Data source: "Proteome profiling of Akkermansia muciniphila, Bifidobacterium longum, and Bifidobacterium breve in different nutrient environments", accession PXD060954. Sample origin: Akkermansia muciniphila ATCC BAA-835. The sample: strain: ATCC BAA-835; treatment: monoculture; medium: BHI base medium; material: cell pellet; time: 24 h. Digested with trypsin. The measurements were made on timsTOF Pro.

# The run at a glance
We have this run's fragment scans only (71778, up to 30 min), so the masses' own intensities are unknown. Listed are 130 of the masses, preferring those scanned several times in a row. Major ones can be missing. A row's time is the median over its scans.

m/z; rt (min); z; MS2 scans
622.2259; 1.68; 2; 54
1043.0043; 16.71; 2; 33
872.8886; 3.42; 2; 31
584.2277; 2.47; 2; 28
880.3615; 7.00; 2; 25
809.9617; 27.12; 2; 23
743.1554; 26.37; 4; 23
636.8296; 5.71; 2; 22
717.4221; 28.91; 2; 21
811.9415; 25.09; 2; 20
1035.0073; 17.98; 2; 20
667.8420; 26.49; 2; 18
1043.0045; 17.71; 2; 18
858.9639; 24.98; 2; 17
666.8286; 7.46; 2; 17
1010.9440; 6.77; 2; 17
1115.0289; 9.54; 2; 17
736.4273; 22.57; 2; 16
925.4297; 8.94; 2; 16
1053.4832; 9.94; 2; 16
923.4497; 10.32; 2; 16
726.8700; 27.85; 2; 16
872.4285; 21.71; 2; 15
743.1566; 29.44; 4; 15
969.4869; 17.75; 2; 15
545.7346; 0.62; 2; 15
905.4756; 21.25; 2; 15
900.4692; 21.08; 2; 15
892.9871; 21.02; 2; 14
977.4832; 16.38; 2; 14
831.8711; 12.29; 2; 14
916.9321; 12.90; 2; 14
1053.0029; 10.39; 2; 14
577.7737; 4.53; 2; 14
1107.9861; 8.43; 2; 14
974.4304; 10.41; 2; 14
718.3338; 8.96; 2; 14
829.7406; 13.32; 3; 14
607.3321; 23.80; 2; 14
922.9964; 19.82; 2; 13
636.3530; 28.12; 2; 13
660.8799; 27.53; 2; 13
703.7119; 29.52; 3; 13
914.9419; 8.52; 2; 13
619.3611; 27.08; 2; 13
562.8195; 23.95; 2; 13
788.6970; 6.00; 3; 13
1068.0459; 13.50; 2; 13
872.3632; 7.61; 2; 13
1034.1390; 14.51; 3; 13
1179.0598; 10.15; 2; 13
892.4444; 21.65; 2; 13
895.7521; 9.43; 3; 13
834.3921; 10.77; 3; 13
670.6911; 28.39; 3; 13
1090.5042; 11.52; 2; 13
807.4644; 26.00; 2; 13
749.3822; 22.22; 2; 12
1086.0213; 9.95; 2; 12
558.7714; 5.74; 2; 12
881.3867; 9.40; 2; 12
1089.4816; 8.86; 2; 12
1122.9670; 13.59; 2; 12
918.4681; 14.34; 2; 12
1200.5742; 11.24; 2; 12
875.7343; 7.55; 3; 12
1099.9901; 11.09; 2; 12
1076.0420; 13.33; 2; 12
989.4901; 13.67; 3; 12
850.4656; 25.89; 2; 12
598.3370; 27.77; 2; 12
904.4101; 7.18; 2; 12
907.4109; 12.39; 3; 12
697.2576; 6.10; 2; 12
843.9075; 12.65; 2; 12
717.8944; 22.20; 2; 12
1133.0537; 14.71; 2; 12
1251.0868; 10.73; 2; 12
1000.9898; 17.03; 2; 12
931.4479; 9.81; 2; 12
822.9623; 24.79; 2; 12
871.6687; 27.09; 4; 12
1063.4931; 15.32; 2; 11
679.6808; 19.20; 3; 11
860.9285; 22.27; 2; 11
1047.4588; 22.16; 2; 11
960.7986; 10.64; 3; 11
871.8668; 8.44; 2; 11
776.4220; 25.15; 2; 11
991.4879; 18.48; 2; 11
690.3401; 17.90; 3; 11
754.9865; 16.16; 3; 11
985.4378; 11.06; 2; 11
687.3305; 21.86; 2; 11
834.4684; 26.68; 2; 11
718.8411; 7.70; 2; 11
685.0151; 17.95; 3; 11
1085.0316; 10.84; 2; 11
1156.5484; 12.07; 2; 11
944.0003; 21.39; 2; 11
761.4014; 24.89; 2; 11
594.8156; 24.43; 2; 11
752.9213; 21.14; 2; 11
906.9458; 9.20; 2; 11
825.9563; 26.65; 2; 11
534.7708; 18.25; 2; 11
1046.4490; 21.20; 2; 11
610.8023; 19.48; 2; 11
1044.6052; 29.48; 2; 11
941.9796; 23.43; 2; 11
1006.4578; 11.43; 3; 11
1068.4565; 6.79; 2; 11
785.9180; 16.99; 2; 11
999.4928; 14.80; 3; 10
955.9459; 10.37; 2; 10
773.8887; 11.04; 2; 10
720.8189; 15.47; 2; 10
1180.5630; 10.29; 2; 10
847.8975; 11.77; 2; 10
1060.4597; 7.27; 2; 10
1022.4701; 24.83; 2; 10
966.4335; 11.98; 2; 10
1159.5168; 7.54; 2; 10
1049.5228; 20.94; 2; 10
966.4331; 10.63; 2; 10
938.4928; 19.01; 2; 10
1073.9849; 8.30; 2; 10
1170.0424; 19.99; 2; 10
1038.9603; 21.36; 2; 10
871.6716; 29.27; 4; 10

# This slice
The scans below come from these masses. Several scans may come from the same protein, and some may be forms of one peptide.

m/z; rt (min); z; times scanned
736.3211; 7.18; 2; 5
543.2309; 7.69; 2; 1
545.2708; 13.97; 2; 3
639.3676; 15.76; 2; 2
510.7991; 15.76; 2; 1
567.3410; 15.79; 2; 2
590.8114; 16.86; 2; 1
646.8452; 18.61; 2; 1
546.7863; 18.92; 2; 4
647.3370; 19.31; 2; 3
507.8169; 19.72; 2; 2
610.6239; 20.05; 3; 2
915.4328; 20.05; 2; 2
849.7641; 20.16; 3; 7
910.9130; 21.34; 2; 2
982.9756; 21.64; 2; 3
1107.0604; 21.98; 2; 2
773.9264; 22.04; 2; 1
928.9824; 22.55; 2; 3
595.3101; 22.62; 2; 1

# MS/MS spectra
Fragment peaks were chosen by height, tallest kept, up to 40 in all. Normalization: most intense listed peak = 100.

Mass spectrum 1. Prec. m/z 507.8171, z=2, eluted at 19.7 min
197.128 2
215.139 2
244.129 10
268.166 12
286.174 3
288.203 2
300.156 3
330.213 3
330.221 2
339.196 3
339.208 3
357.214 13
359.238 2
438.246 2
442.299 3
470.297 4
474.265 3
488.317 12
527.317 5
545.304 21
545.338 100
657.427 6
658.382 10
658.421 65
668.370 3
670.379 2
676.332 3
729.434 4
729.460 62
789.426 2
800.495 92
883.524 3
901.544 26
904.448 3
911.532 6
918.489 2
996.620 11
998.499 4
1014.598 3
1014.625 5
Leading candidate: LTAAIGSLLR
ID confidence: 0.99
Next best: nothing close
Protein: Proton-translocating NADH-quinone oxidoreductase, chain L (Amuc_1606, B2ULN9)
Peaks accounted for: 288.203 y2+, 488.317 y4+, 545.338 y5+, 658.421 y6+, 729.460 y7+, 800.495 y8+, 901.544 y9+, 215.139 b2+, 286.174 b3+, 357.214 b4+, 470.297 b5+, 527.317 b6+, 883.524 y9-H2O+, 197.128 b2-H2O+, 268.166 b3-H2O+, 442.299 a5+, 1014.625 prec+, 244.129 internal TAA

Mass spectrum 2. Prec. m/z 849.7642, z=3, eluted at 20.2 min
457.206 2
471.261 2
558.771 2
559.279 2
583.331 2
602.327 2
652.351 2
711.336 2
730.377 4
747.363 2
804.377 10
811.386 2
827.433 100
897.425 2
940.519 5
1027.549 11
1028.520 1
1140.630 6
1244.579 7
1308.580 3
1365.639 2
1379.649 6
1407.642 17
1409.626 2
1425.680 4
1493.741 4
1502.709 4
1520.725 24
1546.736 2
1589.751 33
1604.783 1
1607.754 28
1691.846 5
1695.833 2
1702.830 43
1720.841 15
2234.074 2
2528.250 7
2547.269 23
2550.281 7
Leading candidate: GVGVNRPGC[+57.0215]FAEYLSIPQDNVVR
ID confidence: 0.90
Next best: nothing close
Protein: L-threonine 3-dehydrogenase (tdh, B2UMC7)
Peaks accounted for: 602.327 y5+, 730.377 y6+, 827.433 y7+, 940.519 y8+, 1027.549 y9+, 1140.630 y10+, 652.351 y11++, 583.331 b6+, 897.425 b9+, 1244.579 b12+, 1407.642 b13+, 1520.725 b14+, 1607.754 b15+, 804.377 b15++, 1720.841 b16+, 1502.709 b14-H2O+, 1589.751 b15-H2O+, 1702.830 b16-H2O+, 1379.649 a13+, 2547.269 prec+

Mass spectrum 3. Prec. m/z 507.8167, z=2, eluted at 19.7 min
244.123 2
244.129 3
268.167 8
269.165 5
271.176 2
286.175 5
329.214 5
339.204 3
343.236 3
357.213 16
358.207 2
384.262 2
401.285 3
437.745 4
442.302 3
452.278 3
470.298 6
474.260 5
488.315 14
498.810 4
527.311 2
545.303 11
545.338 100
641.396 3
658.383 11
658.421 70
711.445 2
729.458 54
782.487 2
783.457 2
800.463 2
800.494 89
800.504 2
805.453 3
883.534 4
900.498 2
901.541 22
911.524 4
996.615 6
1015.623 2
The same precursor as scan 1 and at about the same time. Recurring here: scan 1's b5+, b6+, y4+, y5+, y6+, y7+, y8+ and y9+.
Leading candidate: LTAAIGSLLR
ID confidence: 0.99
Next best: nothing close
Protein: Proton-translocating NADH-quinone oxidoreductase, chain L (Amuc_1606, B2ULN9)
Peaks accounted for: 401.285 y3+, 488.315 y4+, 545.338 y5+, 658.421 y6+, 729.458 y7+, 800.494 y8+, 901.541 y9+, 286.175 b3+, 357.213 b4+, 470.298 b5+, 527.311 b6+, 271.176 y2-NH3+, 384.262 y3-NH3+, 641.396 y6-NH3+, 711.445 y7-H2O+, 782.487 y8-H2O+, 883.534 y9-H2O+, 268.167 b3-H2O+, 339.204 b4-H2O+, 329.214 a4+, 442.302 a5+, 498.810 prec-H2O++, 244.129 internal TAA

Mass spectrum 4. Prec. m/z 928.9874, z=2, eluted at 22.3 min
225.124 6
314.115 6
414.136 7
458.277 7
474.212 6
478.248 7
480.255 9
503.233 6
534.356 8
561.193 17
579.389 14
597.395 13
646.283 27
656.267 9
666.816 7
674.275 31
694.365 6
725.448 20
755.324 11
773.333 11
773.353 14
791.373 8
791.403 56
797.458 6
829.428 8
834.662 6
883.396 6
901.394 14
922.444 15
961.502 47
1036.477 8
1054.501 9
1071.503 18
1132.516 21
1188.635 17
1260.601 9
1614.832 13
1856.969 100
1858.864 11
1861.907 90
Leading candidate: ISLLGIQPDGSSIEWNK
ID confidence: 0.40
Next best: nothing close
Protein: L-threonine 3-dehydrogenase (tdh, B2UMC7), if the peptide is right
Peaks accounted for: 1132.516 y10+, 1260.601 y11+, 597.395 b6+, 725.448 b7+, 579.389 b6-H2O+, 1856.969 prec+

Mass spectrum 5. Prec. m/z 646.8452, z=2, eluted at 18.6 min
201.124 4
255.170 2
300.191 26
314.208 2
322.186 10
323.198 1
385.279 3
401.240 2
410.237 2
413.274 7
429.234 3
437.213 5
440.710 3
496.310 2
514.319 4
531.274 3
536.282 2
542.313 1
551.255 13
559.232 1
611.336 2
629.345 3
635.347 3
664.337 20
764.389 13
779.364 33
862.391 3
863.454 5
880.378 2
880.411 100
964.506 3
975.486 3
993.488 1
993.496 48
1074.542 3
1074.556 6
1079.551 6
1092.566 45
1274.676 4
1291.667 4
Leading candidate: TVVITDINDFR
ID confidence: 0.99
Next best: nothing close
Protein: L-threonine 3-dehydrogenase (tdh, B2UMC7)
Peaks accounted for: 322.186 y2+, 437.213 y3+, 551.255 y4+, 664.337 y5+, 779.364 y6+, 880.411 y7+, 440.710 y7++, 993.496 y8+, 1092.566 y9+, 201.124 b2+, 300.191 b3+, 413.274 b4+, 514.319 b5+, 629.345 b6+, 975.486 y8-H2O+, 1074.556 y9-H2O+, 496.310 b5-H2O+, 611.336 b6-H2O+, 385.279 a4+, 314.208 internal VIT, 429.234 internal VITD
Probably co-isolated: LVNTVEVVDFR, charge 2, m/z 645.85; its peaks: 536.282 y4+, 635.347 y5+, 764.389 y6+, 863.454 y7+, 964.506 y8+

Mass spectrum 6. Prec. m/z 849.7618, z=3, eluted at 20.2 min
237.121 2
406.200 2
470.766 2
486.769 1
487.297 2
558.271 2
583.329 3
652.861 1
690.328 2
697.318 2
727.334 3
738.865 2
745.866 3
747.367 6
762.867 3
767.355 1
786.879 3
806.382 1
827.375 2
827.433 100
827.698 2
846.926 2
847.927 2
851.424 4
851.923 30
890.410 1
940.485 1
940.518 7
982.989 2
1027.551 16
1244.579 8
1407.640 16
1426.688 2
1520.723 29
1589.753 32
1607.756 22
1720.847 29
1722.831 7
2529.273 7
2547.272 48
The same precursor as scan 2 and at about the same time. The peaks in common include scan 2's b12+, b13+, b14+, b15+, b16+, y7+, y8+ and y9+.
Leading candidate: GVGVNRPGC[+57.0215]FAEYLSIPQDNVVR
ID confidence: 0.90
Next best: nothing close
Protein: L-threonine 3-dehydrogenase (tdh, B2UMC7)
Peaks accounted for: 487.297 y4+, 827.433 y7+, 940.518 y8+, 470.766 y8++, 1027.551 y9+, 583.329 b6+, 558.271 b11++, 1244.579 b12+, 1407.640 b13+, 1520.723 b14+, 1607.756 b15+, 1720.847 b16+, 1589.753 b15-H2O+, 851.923 b16-H2O++, 2547.272 prec+

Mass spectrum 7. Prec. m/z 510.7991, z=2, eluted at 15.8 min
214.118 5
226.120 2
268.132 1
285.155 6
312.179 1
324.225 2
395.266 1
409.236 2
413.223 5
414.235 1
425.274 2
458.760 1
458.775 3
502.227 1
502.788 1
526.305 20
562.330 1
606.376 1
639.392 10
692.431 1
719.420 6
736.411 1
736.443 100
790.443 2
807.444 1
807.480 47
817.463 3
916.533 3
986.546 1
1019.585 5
Leading candidate: NVAPIITHR
ID confidence: 0.99
Next best: nothing close
Protein: L-threonine 3-dehydrogenase (tdh, B2UMC7)
Peaks accounted for: 312.179 y2+, 413.223 y3+, 526.305 y4+, 639.392 y5+, 736.443 y6+, 807.480 y7+, 214.118 b2+, 285.155 b3+, 719.420 y6-NH3+, 324.225 internal PII, 395.266 internal APII, 425.274 internal PIIT, 562.330 internal PIITH

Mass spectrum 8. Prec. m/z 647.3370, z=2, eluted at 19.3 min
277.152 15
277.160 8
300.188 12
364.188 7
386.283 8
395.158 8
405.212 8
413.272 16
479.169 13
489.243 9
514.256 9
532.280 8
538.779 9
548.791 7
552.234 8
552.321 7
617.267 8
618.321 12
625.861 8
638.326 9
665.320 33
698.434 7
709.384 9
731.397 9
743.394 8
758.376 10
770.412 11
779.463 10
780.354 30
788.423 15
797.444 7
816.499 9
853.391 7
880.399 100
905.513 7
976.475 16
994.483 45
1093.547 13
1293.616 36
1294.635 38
Compared with scan 5, the neutral mass is about 0.98 Da heavier. The peaks in common include scan 5's b3+ and b4+. Shifted by that mass: scan 5's y4+ to 552.234, y5+ to 665.320, y6+ to 780.354, y8+ to 994.483, y9+ to 1093.547.
Leading candidate: TVVITDIN[+0.9840]DFR
ID confidence: 0.95
Next best: nothing close
Protein: L-threonine 3-dehydrogenase (tdh, B2UMC7)
Peaks accounted for: 552.234 y4+, 665.320 y5+, 780.354 y6+, 994.483 y8+, 1093.547 y9+, 300.188 b3+, 413.272 b4+, 976.475 y8-H2O+, 638.326 prec-H2O++

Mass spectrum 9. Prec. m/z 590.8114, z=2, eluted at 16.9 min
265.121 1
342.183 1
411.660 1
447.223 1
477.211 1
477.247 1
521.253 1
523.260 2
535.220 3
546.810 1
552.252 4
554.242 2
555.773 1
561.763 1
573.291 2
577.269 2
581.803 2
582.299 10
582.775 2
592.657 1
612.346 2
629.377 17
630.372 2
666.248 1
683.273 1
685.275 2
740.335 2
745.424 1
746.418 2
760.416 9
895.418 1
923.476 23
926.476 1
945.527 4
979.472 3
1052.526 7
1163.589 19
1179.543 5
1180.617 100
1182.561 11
Leading candidate: KEYMPLMIR
ID confidence: 0.99
Next best: nothing close
Protein: O-antigen ligase-related domain-containing protein (Amuc_0168, B2ULW8)
Peaks accounted for: 629.377 y5+, 760.416 y6+, 923.476 y7+, 1052.526 y8+, 552.252 b4+, 447.223 b7++, 612.346 y5-NH3+, 535.220 b4-NH3+, 581.803 prec-H2O++, 582.299 prec-NH3++, 1180.617 prec+, 342.183 internal MPL

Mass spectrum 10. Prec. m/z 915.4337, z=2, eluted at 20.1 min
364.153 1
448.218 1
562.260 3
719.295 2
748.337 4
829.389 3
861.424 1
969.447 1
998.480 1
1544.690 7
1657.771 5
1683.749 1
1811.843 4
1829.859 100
Leading candidate: TAIC[+57.0215]GTDLHIWNWDK
ID confidence: 0.99
Next best: nothing close
Protein: L-threonine 3-dehydrogenase (tdh, B2UMC7)
Peaks accounted for: 448.218 y3+, 562.260 y4+, 748.337 y5+, 861.424 y6+, 998.480 y7+, 1544.690 y12+, 1657.771 y13+, 829.389 y13++, 719.295 b7+, 969.447 b9+, 1683.749 b14+, 1829.859 prec+

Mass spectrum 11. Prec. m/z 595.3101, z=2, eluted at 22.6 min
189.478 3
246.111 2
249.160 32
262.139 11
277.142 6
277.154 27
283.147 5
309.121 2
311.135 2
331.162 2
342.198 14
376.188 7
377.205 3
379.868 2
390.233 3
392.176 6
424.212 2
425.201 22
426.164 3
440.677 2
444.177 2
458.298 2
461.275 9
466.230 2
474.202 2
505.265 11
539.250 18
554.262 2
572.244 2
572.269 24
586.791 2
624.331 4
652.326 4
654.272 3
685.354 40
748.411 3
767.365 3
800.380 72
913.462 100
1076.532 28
Leading candidate: LYIDLFYDK
ID confidence: 0.99
Next best: nothing close
Protein: Proton-translocating NADH-quinone oxidoreductase, chain L (Amuc_1606, B2ULN9)
Peaks accounted for: 262.139 y2+, 425.201 y3+, 572.269 y4+, 685.354 y5+, 800.380 y6+, 913.462 y7+, 1076.532 y8+, 277.154 b2+, 505.265 b4+, 554.262 y4-H2O+, 392.176 y6-NH3++, 249.160 a2+, 586.791 prec-NH3++, 342.198 internal IDL, 376.188 internal DLF, 426.164 internal FYD, 539.250 internal DLFY

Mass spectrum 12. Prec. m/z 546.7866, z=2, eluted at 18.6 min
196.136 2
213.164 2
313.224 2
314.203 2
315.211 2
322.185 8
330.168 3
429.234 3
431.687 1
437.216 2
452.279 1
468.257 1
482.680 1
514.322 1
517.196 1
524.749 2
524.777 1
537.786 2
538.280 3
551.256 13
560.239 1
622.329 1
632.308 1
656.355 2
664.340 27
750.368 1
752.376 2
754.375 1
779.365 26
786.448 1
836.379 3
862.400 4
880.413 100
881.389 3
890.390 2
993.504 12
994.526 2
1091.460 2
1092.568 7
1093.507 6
Against scan 5, the neutral mass is about 200.12 Da lighter. The peaks in common include that scan's y2+, y3+, y4+, y5+, y6+, y7+ and y8+. Moved by the same mass: scan 5's b5+ to 314.203 (b3+ here), b6+ to 429.234 (b4+ here).
Leading candidate: VITDINDFR
ID confidence: 0.99
Next best: nothing close
Protein: L-threonine 3-dehydrogenase (tdh, B2UMC7)
Peaks accounted for: 322.185 y2+, 437.216 y3+, 551.256 y4+, 664.340 y5+, 779.365 y6+, 880.413 y7+, 993.504 y8+, 314.203 b3+, 429.234 b4+, 656.355 b6+, 862.400 y7-H2O+, 537.786 prec-H2O++, 538.280 prec-NH3++, 1092.568 prec+, 330.168 internal ITD

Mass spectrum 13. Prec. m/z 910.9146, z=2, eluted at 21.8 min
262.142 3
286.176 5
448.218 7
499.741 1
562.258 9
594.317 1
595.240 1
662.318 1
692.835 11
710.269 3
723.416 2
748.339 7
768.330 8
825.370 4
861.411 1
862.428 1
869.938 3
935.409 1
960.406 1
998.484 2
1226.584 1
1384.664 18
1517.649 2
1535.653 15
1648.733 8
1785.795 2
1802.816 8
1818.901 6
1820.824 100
Against scan 10, the neutral mass is about 9.04 Da lighter. The peaks in common include that scan's y3+, y4+, y5+, y6+ and y7+. Shifted by that mass: scan 10's b7+ to 710.269, b9+ to 960.406, y12+ to 1535.653, y13+ to 1648.733.
Leading candidate: TAIC[+47.9847]GTDLHIWNWDK
ID confidence: 0.90
Next best: nothing close
Protein: L-threonine 3-dehydrogenase (tdh, B2UMC7)
Peaks accounted for: 262.142 y2+, 448.218 y3+, 562.258 y4+, 748.339 y5+, 861.411 y6+, 998.484 y7+, 499.741 y7++, 1226.584 y9+, 1384.664 y11+, 692.835 y11++, 1535.653 y12+, 768.330 y12++, 1648.733 y13+, 286.176 b3+, 595.240 b6+, 710.269 b7+, 960.406 b9+, 1517.649 y12-H2O+, 1820.824 prec+

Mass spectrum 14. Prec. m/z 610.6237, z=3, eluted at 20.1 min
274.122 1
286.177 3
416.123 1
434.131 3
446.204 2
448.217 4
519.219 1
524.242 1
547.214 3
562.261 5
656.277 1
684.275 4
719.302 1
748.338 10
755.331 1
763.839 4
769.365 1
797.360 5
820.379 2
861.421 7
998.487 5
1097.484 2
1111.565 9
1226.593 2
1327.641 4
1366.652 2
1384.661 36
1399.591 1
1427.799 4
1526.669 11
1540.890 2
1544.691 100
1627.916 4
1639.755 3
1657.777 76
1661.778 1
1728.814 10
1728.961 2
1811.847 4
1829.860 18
Same neutral mass as scan 10, at another charge and at about the same time. The peaks in common include that scan's b7+, y3+, y4+, y5+, y6+, y7+, y12+ and y13+.
Leading candidate: TAIC[+57.0215]GTDLHIWNWDK
ID confidence: 0.99
Next best: nothing close
Protein: L-threonine 3-dehydrogenase (tdh, B2UMC7)
Peaks accounted for: 448.217 y3+, 562.261 y4+, 748.338 y5+, 861.421 y6+, 998.487 y7+, 1111.565 y8+, 1226.593 y9+, 1327.641 y10+, 1384.661 y11+, 1544.691 y12+, 1657.777 y13+, 1728.814 y14+, 286.177 b3+, 446.204 b4+, 719.302 b7+, 1366.652 y11-H2O+, 1526.669 y12-H2O+, 763.839 y12-H2O++, 1639.755 y13-H2O+, 820.379 y13-H2O++, 1829.860 prec+, 274.122 internal IC[+57.0215], 434.131 internal C[+57.0215]GTD
Probably co-isolated: VTSLGTLKPGMLVNLER, charge 3, m/z 610.01; its peaks: 1427.799 y13+, 1540.890 y14+, 1627.916 y15+, 1728.961 y16+

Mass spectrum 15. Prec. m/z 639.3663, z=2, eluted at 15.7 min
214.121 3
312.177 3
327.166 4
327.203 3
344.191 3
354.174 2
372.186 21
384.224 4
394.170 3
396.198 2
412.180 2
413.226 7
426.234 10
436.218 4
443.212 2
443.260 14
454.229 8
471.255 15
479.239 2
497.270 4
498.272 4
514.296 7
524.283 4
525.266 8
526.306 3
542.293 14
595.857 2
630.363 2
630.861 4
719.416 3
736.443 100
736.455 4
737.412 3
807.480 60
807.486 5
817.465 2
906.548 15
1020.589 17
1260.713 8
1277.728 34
Relative to scan 7, the neutral mass is about 257.13 Da heavier. Recurring here: that scan's y2+, y3+, y4+, y6+ and y7+. Shifted by that mass: scan 7's b2+ to 471.255 (b5+ here), b3+ to 542.293 (b6+ here).
Leading candidate: SGLNVAPIITHR
ID confidence: 0.99
Next best: nothing close
Protein: L-threonine 3-dehydrogenase (tdh, B2UMC7)
Peaks accounted for: 312.177 y2+, 413.226 y3+, 526.306 y4+, 736.443 y6+, 807.486 y7+, 906.548 y8+, 1020.589 y9+, 595.857 y11++, 372.186 b4+, 471.255 b5+, 542.293 b6+, 396.198 y3-NH3+, 719.416 y6-NH3+, 354.174 b4-H2O+, 454.229 b5-NH3+, 524.283 b6-H2O+, 525.266 b6-NH3+, 344.191 a4+, 443.260 a5+, 514.296 a6+, 630.363 prec-H2O++, 630.861 prec-NH3++, 1277.728 prec+, 327.203 internal LNV, 384.224 internal GLNV

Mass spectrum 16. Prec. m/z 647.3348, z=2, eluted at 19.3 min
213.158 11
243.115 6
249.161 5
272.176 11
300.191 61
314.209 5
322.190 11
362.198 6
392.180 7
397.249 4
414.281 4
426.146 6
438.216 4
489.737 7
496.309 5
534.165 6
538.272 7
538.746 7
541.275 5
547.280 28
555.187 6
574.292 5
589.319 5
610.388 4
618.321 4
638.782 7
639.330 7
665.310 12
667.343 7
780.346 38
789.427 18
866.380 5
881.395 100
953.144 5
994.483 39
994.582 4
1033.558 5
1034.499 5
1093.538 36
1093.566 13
The same precursor as scan 8 and at about the same time. The peaks in common include that scan's b3+, y6+, y8+ and y9+.
Leading candidate: TVVITDIN[+0.9840]DFR
ID confidence: 0.90
Next best: nothing close
Protein: L-threonine 3-dehydrogenase (tdh, B2UMC7)
Peaks accounted for: 322.190 y2+, 780.346 y6+, 881.395 y7+, 994.483 y8+, 1093.566 y9+, 547.280 y9++, 300.191 b3+, 538.272 y9-H2O++, 496.309 b5-H2O+, 213.158 internal VI, 314.209 internal VIT

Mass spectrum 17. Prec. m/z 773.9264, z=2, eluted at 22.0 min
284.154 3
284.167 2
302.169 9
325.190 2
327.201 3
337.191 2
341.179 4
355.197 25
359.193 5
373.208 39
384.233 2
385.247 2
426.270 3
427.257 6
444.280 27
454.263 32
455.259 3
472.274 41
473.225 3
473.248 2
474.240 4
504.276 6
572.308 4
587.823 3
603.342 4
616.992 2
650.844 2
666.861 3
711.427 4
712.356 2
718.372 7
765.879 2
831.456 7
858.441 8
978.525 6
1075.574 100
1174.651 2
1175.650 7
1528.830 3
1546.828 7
Leading candidate: TLSAVPFLDVSAQAK
ID confidence: 0.99
Next best: nothing close
Protein: O-antigen ligase-related domain-containing protein (Amuc_0168, B2ULW8)
Peaks accounted for: 504.276 y5+, 603.342 y6+, 718.372 y7+, 831.456 y8+, 978.525 y9+, 1075.574 y10+, 1174.651 y11+, 587.823 y11++, 666.861 y13++, 302.169 b3+, 373.208 b4+, 472.274 b5+, 355.197 b4-H2O+, 454.263 b5-H2O+, 444.280 a5+, 572.308 internal PFLDV

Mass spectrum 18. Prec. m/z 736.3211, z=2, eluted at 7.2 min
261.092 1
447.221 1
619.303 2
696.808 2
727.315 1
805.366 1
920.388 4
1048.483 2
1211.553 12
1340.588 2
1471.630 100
Leading candidate: FEM[+15.9949]WSWALDDR
ID confidence: 0.50
Next best: nothing close
Protein: O-antigen ligase-related domain-containing protein (Amuc_0168, B2ULW8), if the peptide is right
Peaks accounted for: 1048.483 y8+, 727.315 prec-H2O++, 1471.630 prec+

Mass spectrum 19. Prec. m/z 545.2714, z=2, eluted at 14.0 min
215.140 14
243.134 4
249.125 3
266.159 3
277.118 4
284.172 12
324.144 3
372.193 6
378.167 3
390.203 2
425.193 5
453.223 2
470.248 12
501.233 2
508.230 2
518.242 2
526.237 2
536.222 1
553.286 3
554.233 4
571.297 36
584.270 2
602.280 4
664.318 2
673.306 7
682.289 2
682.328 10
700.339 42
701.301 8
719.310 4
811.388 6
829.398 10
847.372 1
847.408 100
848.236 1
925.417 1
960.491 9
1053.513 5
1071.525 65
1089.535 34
Leading candidate: EIFETWHK
ID confidence: 0.99
Next best: nothing close
Protein: L-threonine 3-dehydrogenase (tdh, B2UMC7)
Peaks accounted for: 284.172 y2+, 470.248 y3+, 571.297 y4+, 700.339 y5+, 847.408 y6+, 960.491 y7+, 243.134 b2+, 390.203 b3+, 266.159 y2-H2O+, 453.223 y3-NH3+, 553.286 y4-H2O+, 682.328 y5-H2O+, 829.398 y6-H2O+, 372.193 b3-H2O+, 501.233 b4-H2O+, 602.280 b5-H2O+, 925.417 b7-H2O+, 215.140 a2+, 1089.535 prec+, 249.125 internal FE-CO, 277.118 internal FE, 324.144 internal WH, 378.167 internal FET, 425.193 internal TWH, 554.233 internal ETWH

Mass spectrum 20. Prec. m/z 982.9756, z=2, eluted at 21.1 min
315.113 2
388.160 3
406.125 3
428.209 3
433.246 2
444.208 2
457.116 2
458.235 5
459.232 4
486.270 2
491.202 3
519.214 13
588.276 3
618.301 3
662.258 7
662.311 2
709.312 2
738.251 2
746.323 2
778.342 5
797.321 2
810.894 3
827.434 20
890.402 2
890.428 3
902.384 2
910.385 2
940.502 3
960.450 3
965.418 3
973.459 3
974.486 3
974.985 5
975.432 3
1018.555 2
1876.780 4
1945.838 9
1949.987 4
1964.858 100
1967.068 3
Against scan 6, the neutral mass is about 582.33 Da lighter. Shared peaks include that scan's y7+ and y8+. Shifted by that mass: that scan's b12+ to 662.258 (b6+ here).
Leading candidate: PGC[+57.0215]FAEYLSIPQDNVVR
ID confidence: 0.50
Next best: nothing close
Protein: L-threonine 3-dehydrogenase (tdh, B2UMC7), if the peptide is right
Peaks accounted for: 827.434 y7+, 940.502 y8+, 315.113 b3+, 662.258 b6+, 974.486 prec-NH3++, 974.985 prec-NH3++ iso1

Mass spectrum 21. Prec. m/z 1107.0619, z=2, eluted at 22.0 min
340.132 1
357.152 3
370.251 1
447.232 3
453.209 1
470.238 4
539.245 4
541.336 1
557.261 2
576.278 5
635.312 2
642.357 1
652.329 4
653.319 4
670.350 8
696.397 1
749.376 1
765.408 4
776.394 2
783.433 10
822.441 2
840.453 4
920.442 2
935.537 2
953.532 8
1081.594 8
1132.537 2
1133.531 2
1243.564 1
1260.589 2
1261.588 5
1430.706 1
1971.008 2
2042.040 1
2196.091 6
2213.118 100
Leading candidate: NGANISLLGIQPDGSSIEWNK
ID confidence: 0.99
Next best: nothing close
Protein: L-threonine 3-dehydrogenase (tdh, B2UMC7)
Peaks accounted for: 447.232 y3+, 576.278 y4+, 776.394 y6+, 920.442 y8+, 1132.537 y10+, 1260.589 y11+, 1430.706 y13+, 1971.008 y18+, 2042.040 y19+, 357.152 b4+, 470.238 b5+, 557.261 b6+, 670.350 b7+, 783.433 b8+, 840.453 b9+, 953.532 b10+, 1081.594 b11+, 1243.564 y11-NH3+, 453.209 b5-NH3+, 652.329 b7-H2O+, 653.319 b7-NH3+, 822.441 b9-H2O+, 935.537 b10-H2O+, 642.357 a7+, 2213.118 prec+, 1133.531 y10+ iso1

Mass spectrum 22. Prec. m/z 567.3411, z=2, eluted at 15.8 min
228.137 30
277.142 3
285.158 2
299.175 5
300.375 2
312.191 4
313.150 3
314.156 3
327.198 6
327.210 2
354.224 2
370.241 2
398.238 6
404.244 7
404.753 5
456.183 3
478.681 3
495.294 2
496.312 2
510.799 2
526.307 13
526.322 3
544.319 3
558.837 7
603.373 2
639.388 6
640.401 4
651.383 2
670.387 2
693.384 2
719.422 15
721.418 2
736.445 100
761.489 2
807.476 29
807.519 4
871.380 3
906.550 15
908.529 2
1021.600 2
Relative to scan 7, the neutral mass is about 113.08 Da heavier. Recurring here: that scan's y4+, y5+, y6+ and y7+. Moved by the same mass: that scan's b2+ to 327.198 (b3+ here), b3+ to 398.238 (b4+ here).
Leading candidate: LNVAPIITHR
ID confidence: 0.99
Next best: nothing close
Protein: L-threonine 3-dehydrogenase (tdh, B2UMC7)
Peaks accounted for: 526.307 y4+, 639.388 y5+, 736.445 y6+, 807.476 y7+, 404.244 y7++, 906.550 y8+, 510.799 y9++, 327.198 b3+, 398.238 b4+, 495.294 b5+, 719.422 y6-NH3+, 370.241 a4+

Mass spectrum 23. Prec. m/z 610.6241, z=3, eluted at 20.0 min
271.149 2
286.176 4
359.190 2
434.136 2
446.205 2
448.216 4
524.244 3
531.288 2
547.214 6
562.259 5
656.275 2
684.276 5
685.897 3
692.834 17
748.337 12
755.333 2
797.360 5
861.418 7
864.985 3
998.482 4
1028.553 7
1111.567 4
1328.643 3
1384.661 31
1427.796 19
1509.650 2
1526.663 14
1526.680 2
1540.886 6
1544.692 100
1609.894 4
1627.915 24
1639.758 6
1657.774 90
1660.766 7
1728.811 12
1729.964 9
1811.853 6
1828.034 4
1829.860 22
The same precursor as scan 14 and at about the same time. The peaks in common include scan 14's y5+, y6+, y7+, y8+, y11+, y12+, y13+ and y14+.
Leading candidate: TAIC[+57.0215]GTDLHIWNWDK
ID confidence: 0.99
Next best: nothing close
Protein: L-threonine 3-dehydrogenase (tdh, B2UMC7)
Peaks accounted for: 448.216 y3+, 562.259 y4+, 748.337 y5+, 861.418 y6+, 998.482 y7+, 1111.567 y8+, 1384.661 y11+, 692.834 y11++, 1544.692 y12+, 1657.774 y13+, 1728.811 y14+, 286.176 b3+, 446.205 b4+, 1526.680 y12-H2O+, 1639.758 y13-H2O+, 1829.860 prec+, 434.136 internal C[+57.0215]GTD
Probably co-isolated: VTSLGTLKPGMLVNLER, charge 3, m/z 610.01; its peaks: 531.288 y4+, 1028.553 y9+, 1427.796 y13+, 1540.886 y14+, 1627.915 y15+

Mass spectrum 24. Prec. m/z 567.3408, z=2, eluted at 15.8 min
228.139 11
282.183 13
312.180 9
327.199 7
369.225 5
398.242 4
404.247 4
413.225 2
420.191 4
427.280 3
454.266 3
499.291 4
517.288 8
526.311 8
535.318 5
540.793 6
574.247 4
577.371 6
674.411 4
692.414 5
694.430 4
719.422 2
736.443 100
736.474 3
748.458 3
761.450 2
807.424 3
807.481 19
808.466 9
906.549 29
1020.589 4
The same precursor as scan 22 and at about the same time. The peaks in common include scan 22's b3+, b4+, y4+, y6+, y7+, y7++ and y8+.
Leading candidate: LNVAPIITHR
ID confidence: 0.99
Next best: nothing close
Protein: L-threonine 3-dehydrogenase (tdh, B2UMC7)
Peaks accounted for: 312.180 y2+, 413.225 y3+, 526.311 y4+, 736.443 y6+, 807.481 y7+, 404.247 y7++, 906.549 y8+, 1020.589 y9+, 228.139 b2+, 327.199 b3+, 398.242 b4+, 719.422 y6-NH3+, 282.183 internal API

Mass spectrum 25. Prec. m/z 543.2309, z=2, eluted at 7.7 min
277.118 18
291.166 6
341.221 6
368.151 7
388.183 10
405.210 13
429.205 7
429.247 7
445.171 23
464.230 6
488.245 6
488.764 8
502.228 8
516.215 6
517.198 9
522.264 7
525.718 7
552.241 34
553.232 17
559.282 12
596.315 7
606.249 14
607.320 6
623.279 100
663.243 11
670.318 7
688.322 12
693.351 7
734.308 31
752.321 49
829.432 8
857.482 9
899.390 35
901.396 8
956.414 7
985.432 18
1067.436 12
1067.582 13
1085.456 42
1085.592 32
Leading candidate: EGFEAM[+15.9949]NSGK
ID confidence: 0.99
Next best: nothing close
Protein: L-threonine 3-dehydrogenase (tdh, B2UMC7)
Peaks accounted for: 291.166 y3+, 405.210 y4+, 552.241 y5+, 623.279 y6+, 752.321 y7+, 899.390 y8+, 956.414 y9+, 388.183 y4-NH3+, 488.245 y5-CH4SO+, 559.282 y6-CH4SO+, 606.249 y6-NH3+, 688.322 y7-CH4SO+, 734.308 y7-H2O+, 368.151 y7-NH3++, 445.171 b4-H2O+, 663.243 b6-H2O+, 1085.456 prec+, 277.118 internal FE

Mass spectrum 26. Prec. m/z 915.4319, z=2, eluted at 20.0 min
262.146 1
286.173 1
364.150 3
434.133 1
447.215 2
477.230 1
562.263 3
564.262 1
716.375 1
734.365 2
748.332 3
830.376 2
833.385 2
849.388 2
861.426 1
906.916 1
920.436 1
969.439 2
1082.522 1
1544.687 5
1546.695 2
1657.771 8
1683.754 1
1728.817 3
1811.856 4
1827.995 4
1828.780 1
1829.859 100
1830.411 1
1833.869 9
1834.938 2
Same neutral mass as scan 14, at another charge and at about the same time. Shared peaks include that scan's b3+, y4+, y5+, y6+, y12+, y13+ and y14+.
Leading candidate: TAIC[+57.0215]GTDLHIWNWDK
ID confidence: 0.99
Next best: nothing close
Protein: L-threonine 3-dehydrogenase (tdh, B2UMC7)
Peaks accounted for: 562.263 y4+, 748.332 y5+, 861.426 y6+, 1544.687 y12+, 1657.771 y13+, 1728.817 y14+, 286.173 b3+, 969.439 b9+, 1082.522 b10+, 1683.754 b14+, 833.385 b14-H2O++, 906.916 prec-NH3++, 1829.859 prec+

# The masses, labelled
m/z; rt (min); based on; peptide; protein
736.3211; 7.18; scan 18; FEM[+15.9949]WSWALDDR (only a guess); O-antigen ligase-related domain-containing protein (B2ULW8), if the peptide is right
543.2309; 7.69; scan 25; EGFEAM[+15.9949]NSGK; tdh
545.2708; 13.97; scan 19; EIFETWHK; tdh
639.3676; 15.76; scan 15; SGLNVAPIITHR; tdh
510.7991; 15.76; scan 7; NVAPIITHR; tdh
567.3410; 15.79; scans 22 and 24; LNVAPIITHR; tdh
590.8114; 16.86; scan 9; KEYMPLMIR; O-antigen ligase-related domain-containing protein (B2ULW8)
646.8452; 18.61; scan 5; TVVITDINDFR; tdh
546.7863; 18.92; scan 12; VITDINDFR; tdh
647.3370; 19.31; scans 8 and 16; TVVITDIN[+0.9840]DFR; tdh
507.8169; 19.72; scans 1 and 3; LTAAIGSLLR; Proton-translocating NADH-quinone oxidoreductase, chain L (B2ULN9)
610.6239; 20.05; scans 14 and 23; TAIC[+57.0215]GTDLHIWNWDK; tdh
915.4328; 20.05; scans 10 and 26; TAIC[+57.0215]GTDLHIWNWDK; tdh
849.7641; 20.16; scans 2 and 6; GVGVNRPGC[+57.0215]FAEYLSIPQDNVVR; tdh
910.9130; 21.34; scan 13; TAIC[+47.9847]GTDLHIWNWDK; tdh
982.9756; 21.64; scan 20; PGC[+57.0215]FAEYLSIPQDNVVR (uncertain); tdh, if the peptide is right
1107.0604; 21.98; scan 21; NGANISLLGIQPDGSSIEWNK; tdh
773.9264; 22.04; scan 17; TLSAVPFLDVSAQAK; O-antigen ligase-related domain-containing protein (B2ULW8)
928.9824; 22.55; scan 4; ISLLGIQPDGSSIEWNK (only a guess); tdh, if the peptide is right
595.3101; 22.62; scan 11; LYIDLFYDK; Proton-translocating NADH-quinone oxidoreductase, chain L (B2ULN9)

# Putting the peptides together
- Scans 1, 3 and 11: 2 peptides of Proton-translocating NADH-quinone oxidoreductase, chain L (Amuc_1606, B2ULN9). These scans cover residues 530-538 and 571-580 of its 610 residues.
- Scans 2, 5, 6, 7, 8, 10, 12, 13, 14, 15, 16, 19, 21, 22, 23, 24, 25 and 26: 10 peptides of L-threonine 3-dehydrogenase (tdh, B2UMC7). These scans cover residues 38-52, 115-137, 193-203, 258-278, 293-300, 307-318 and 326-335 of its 345 residues. Scans 4 and 20 may belong here too.
- Scans 9 and 17: 2 peptides of O-antigen ligase-related domain-containing protein (Amuc_0168, B2ULW8). These scans cover residues 312-326 and 491-499 of its 515 residues. Scan 18 may belong here too.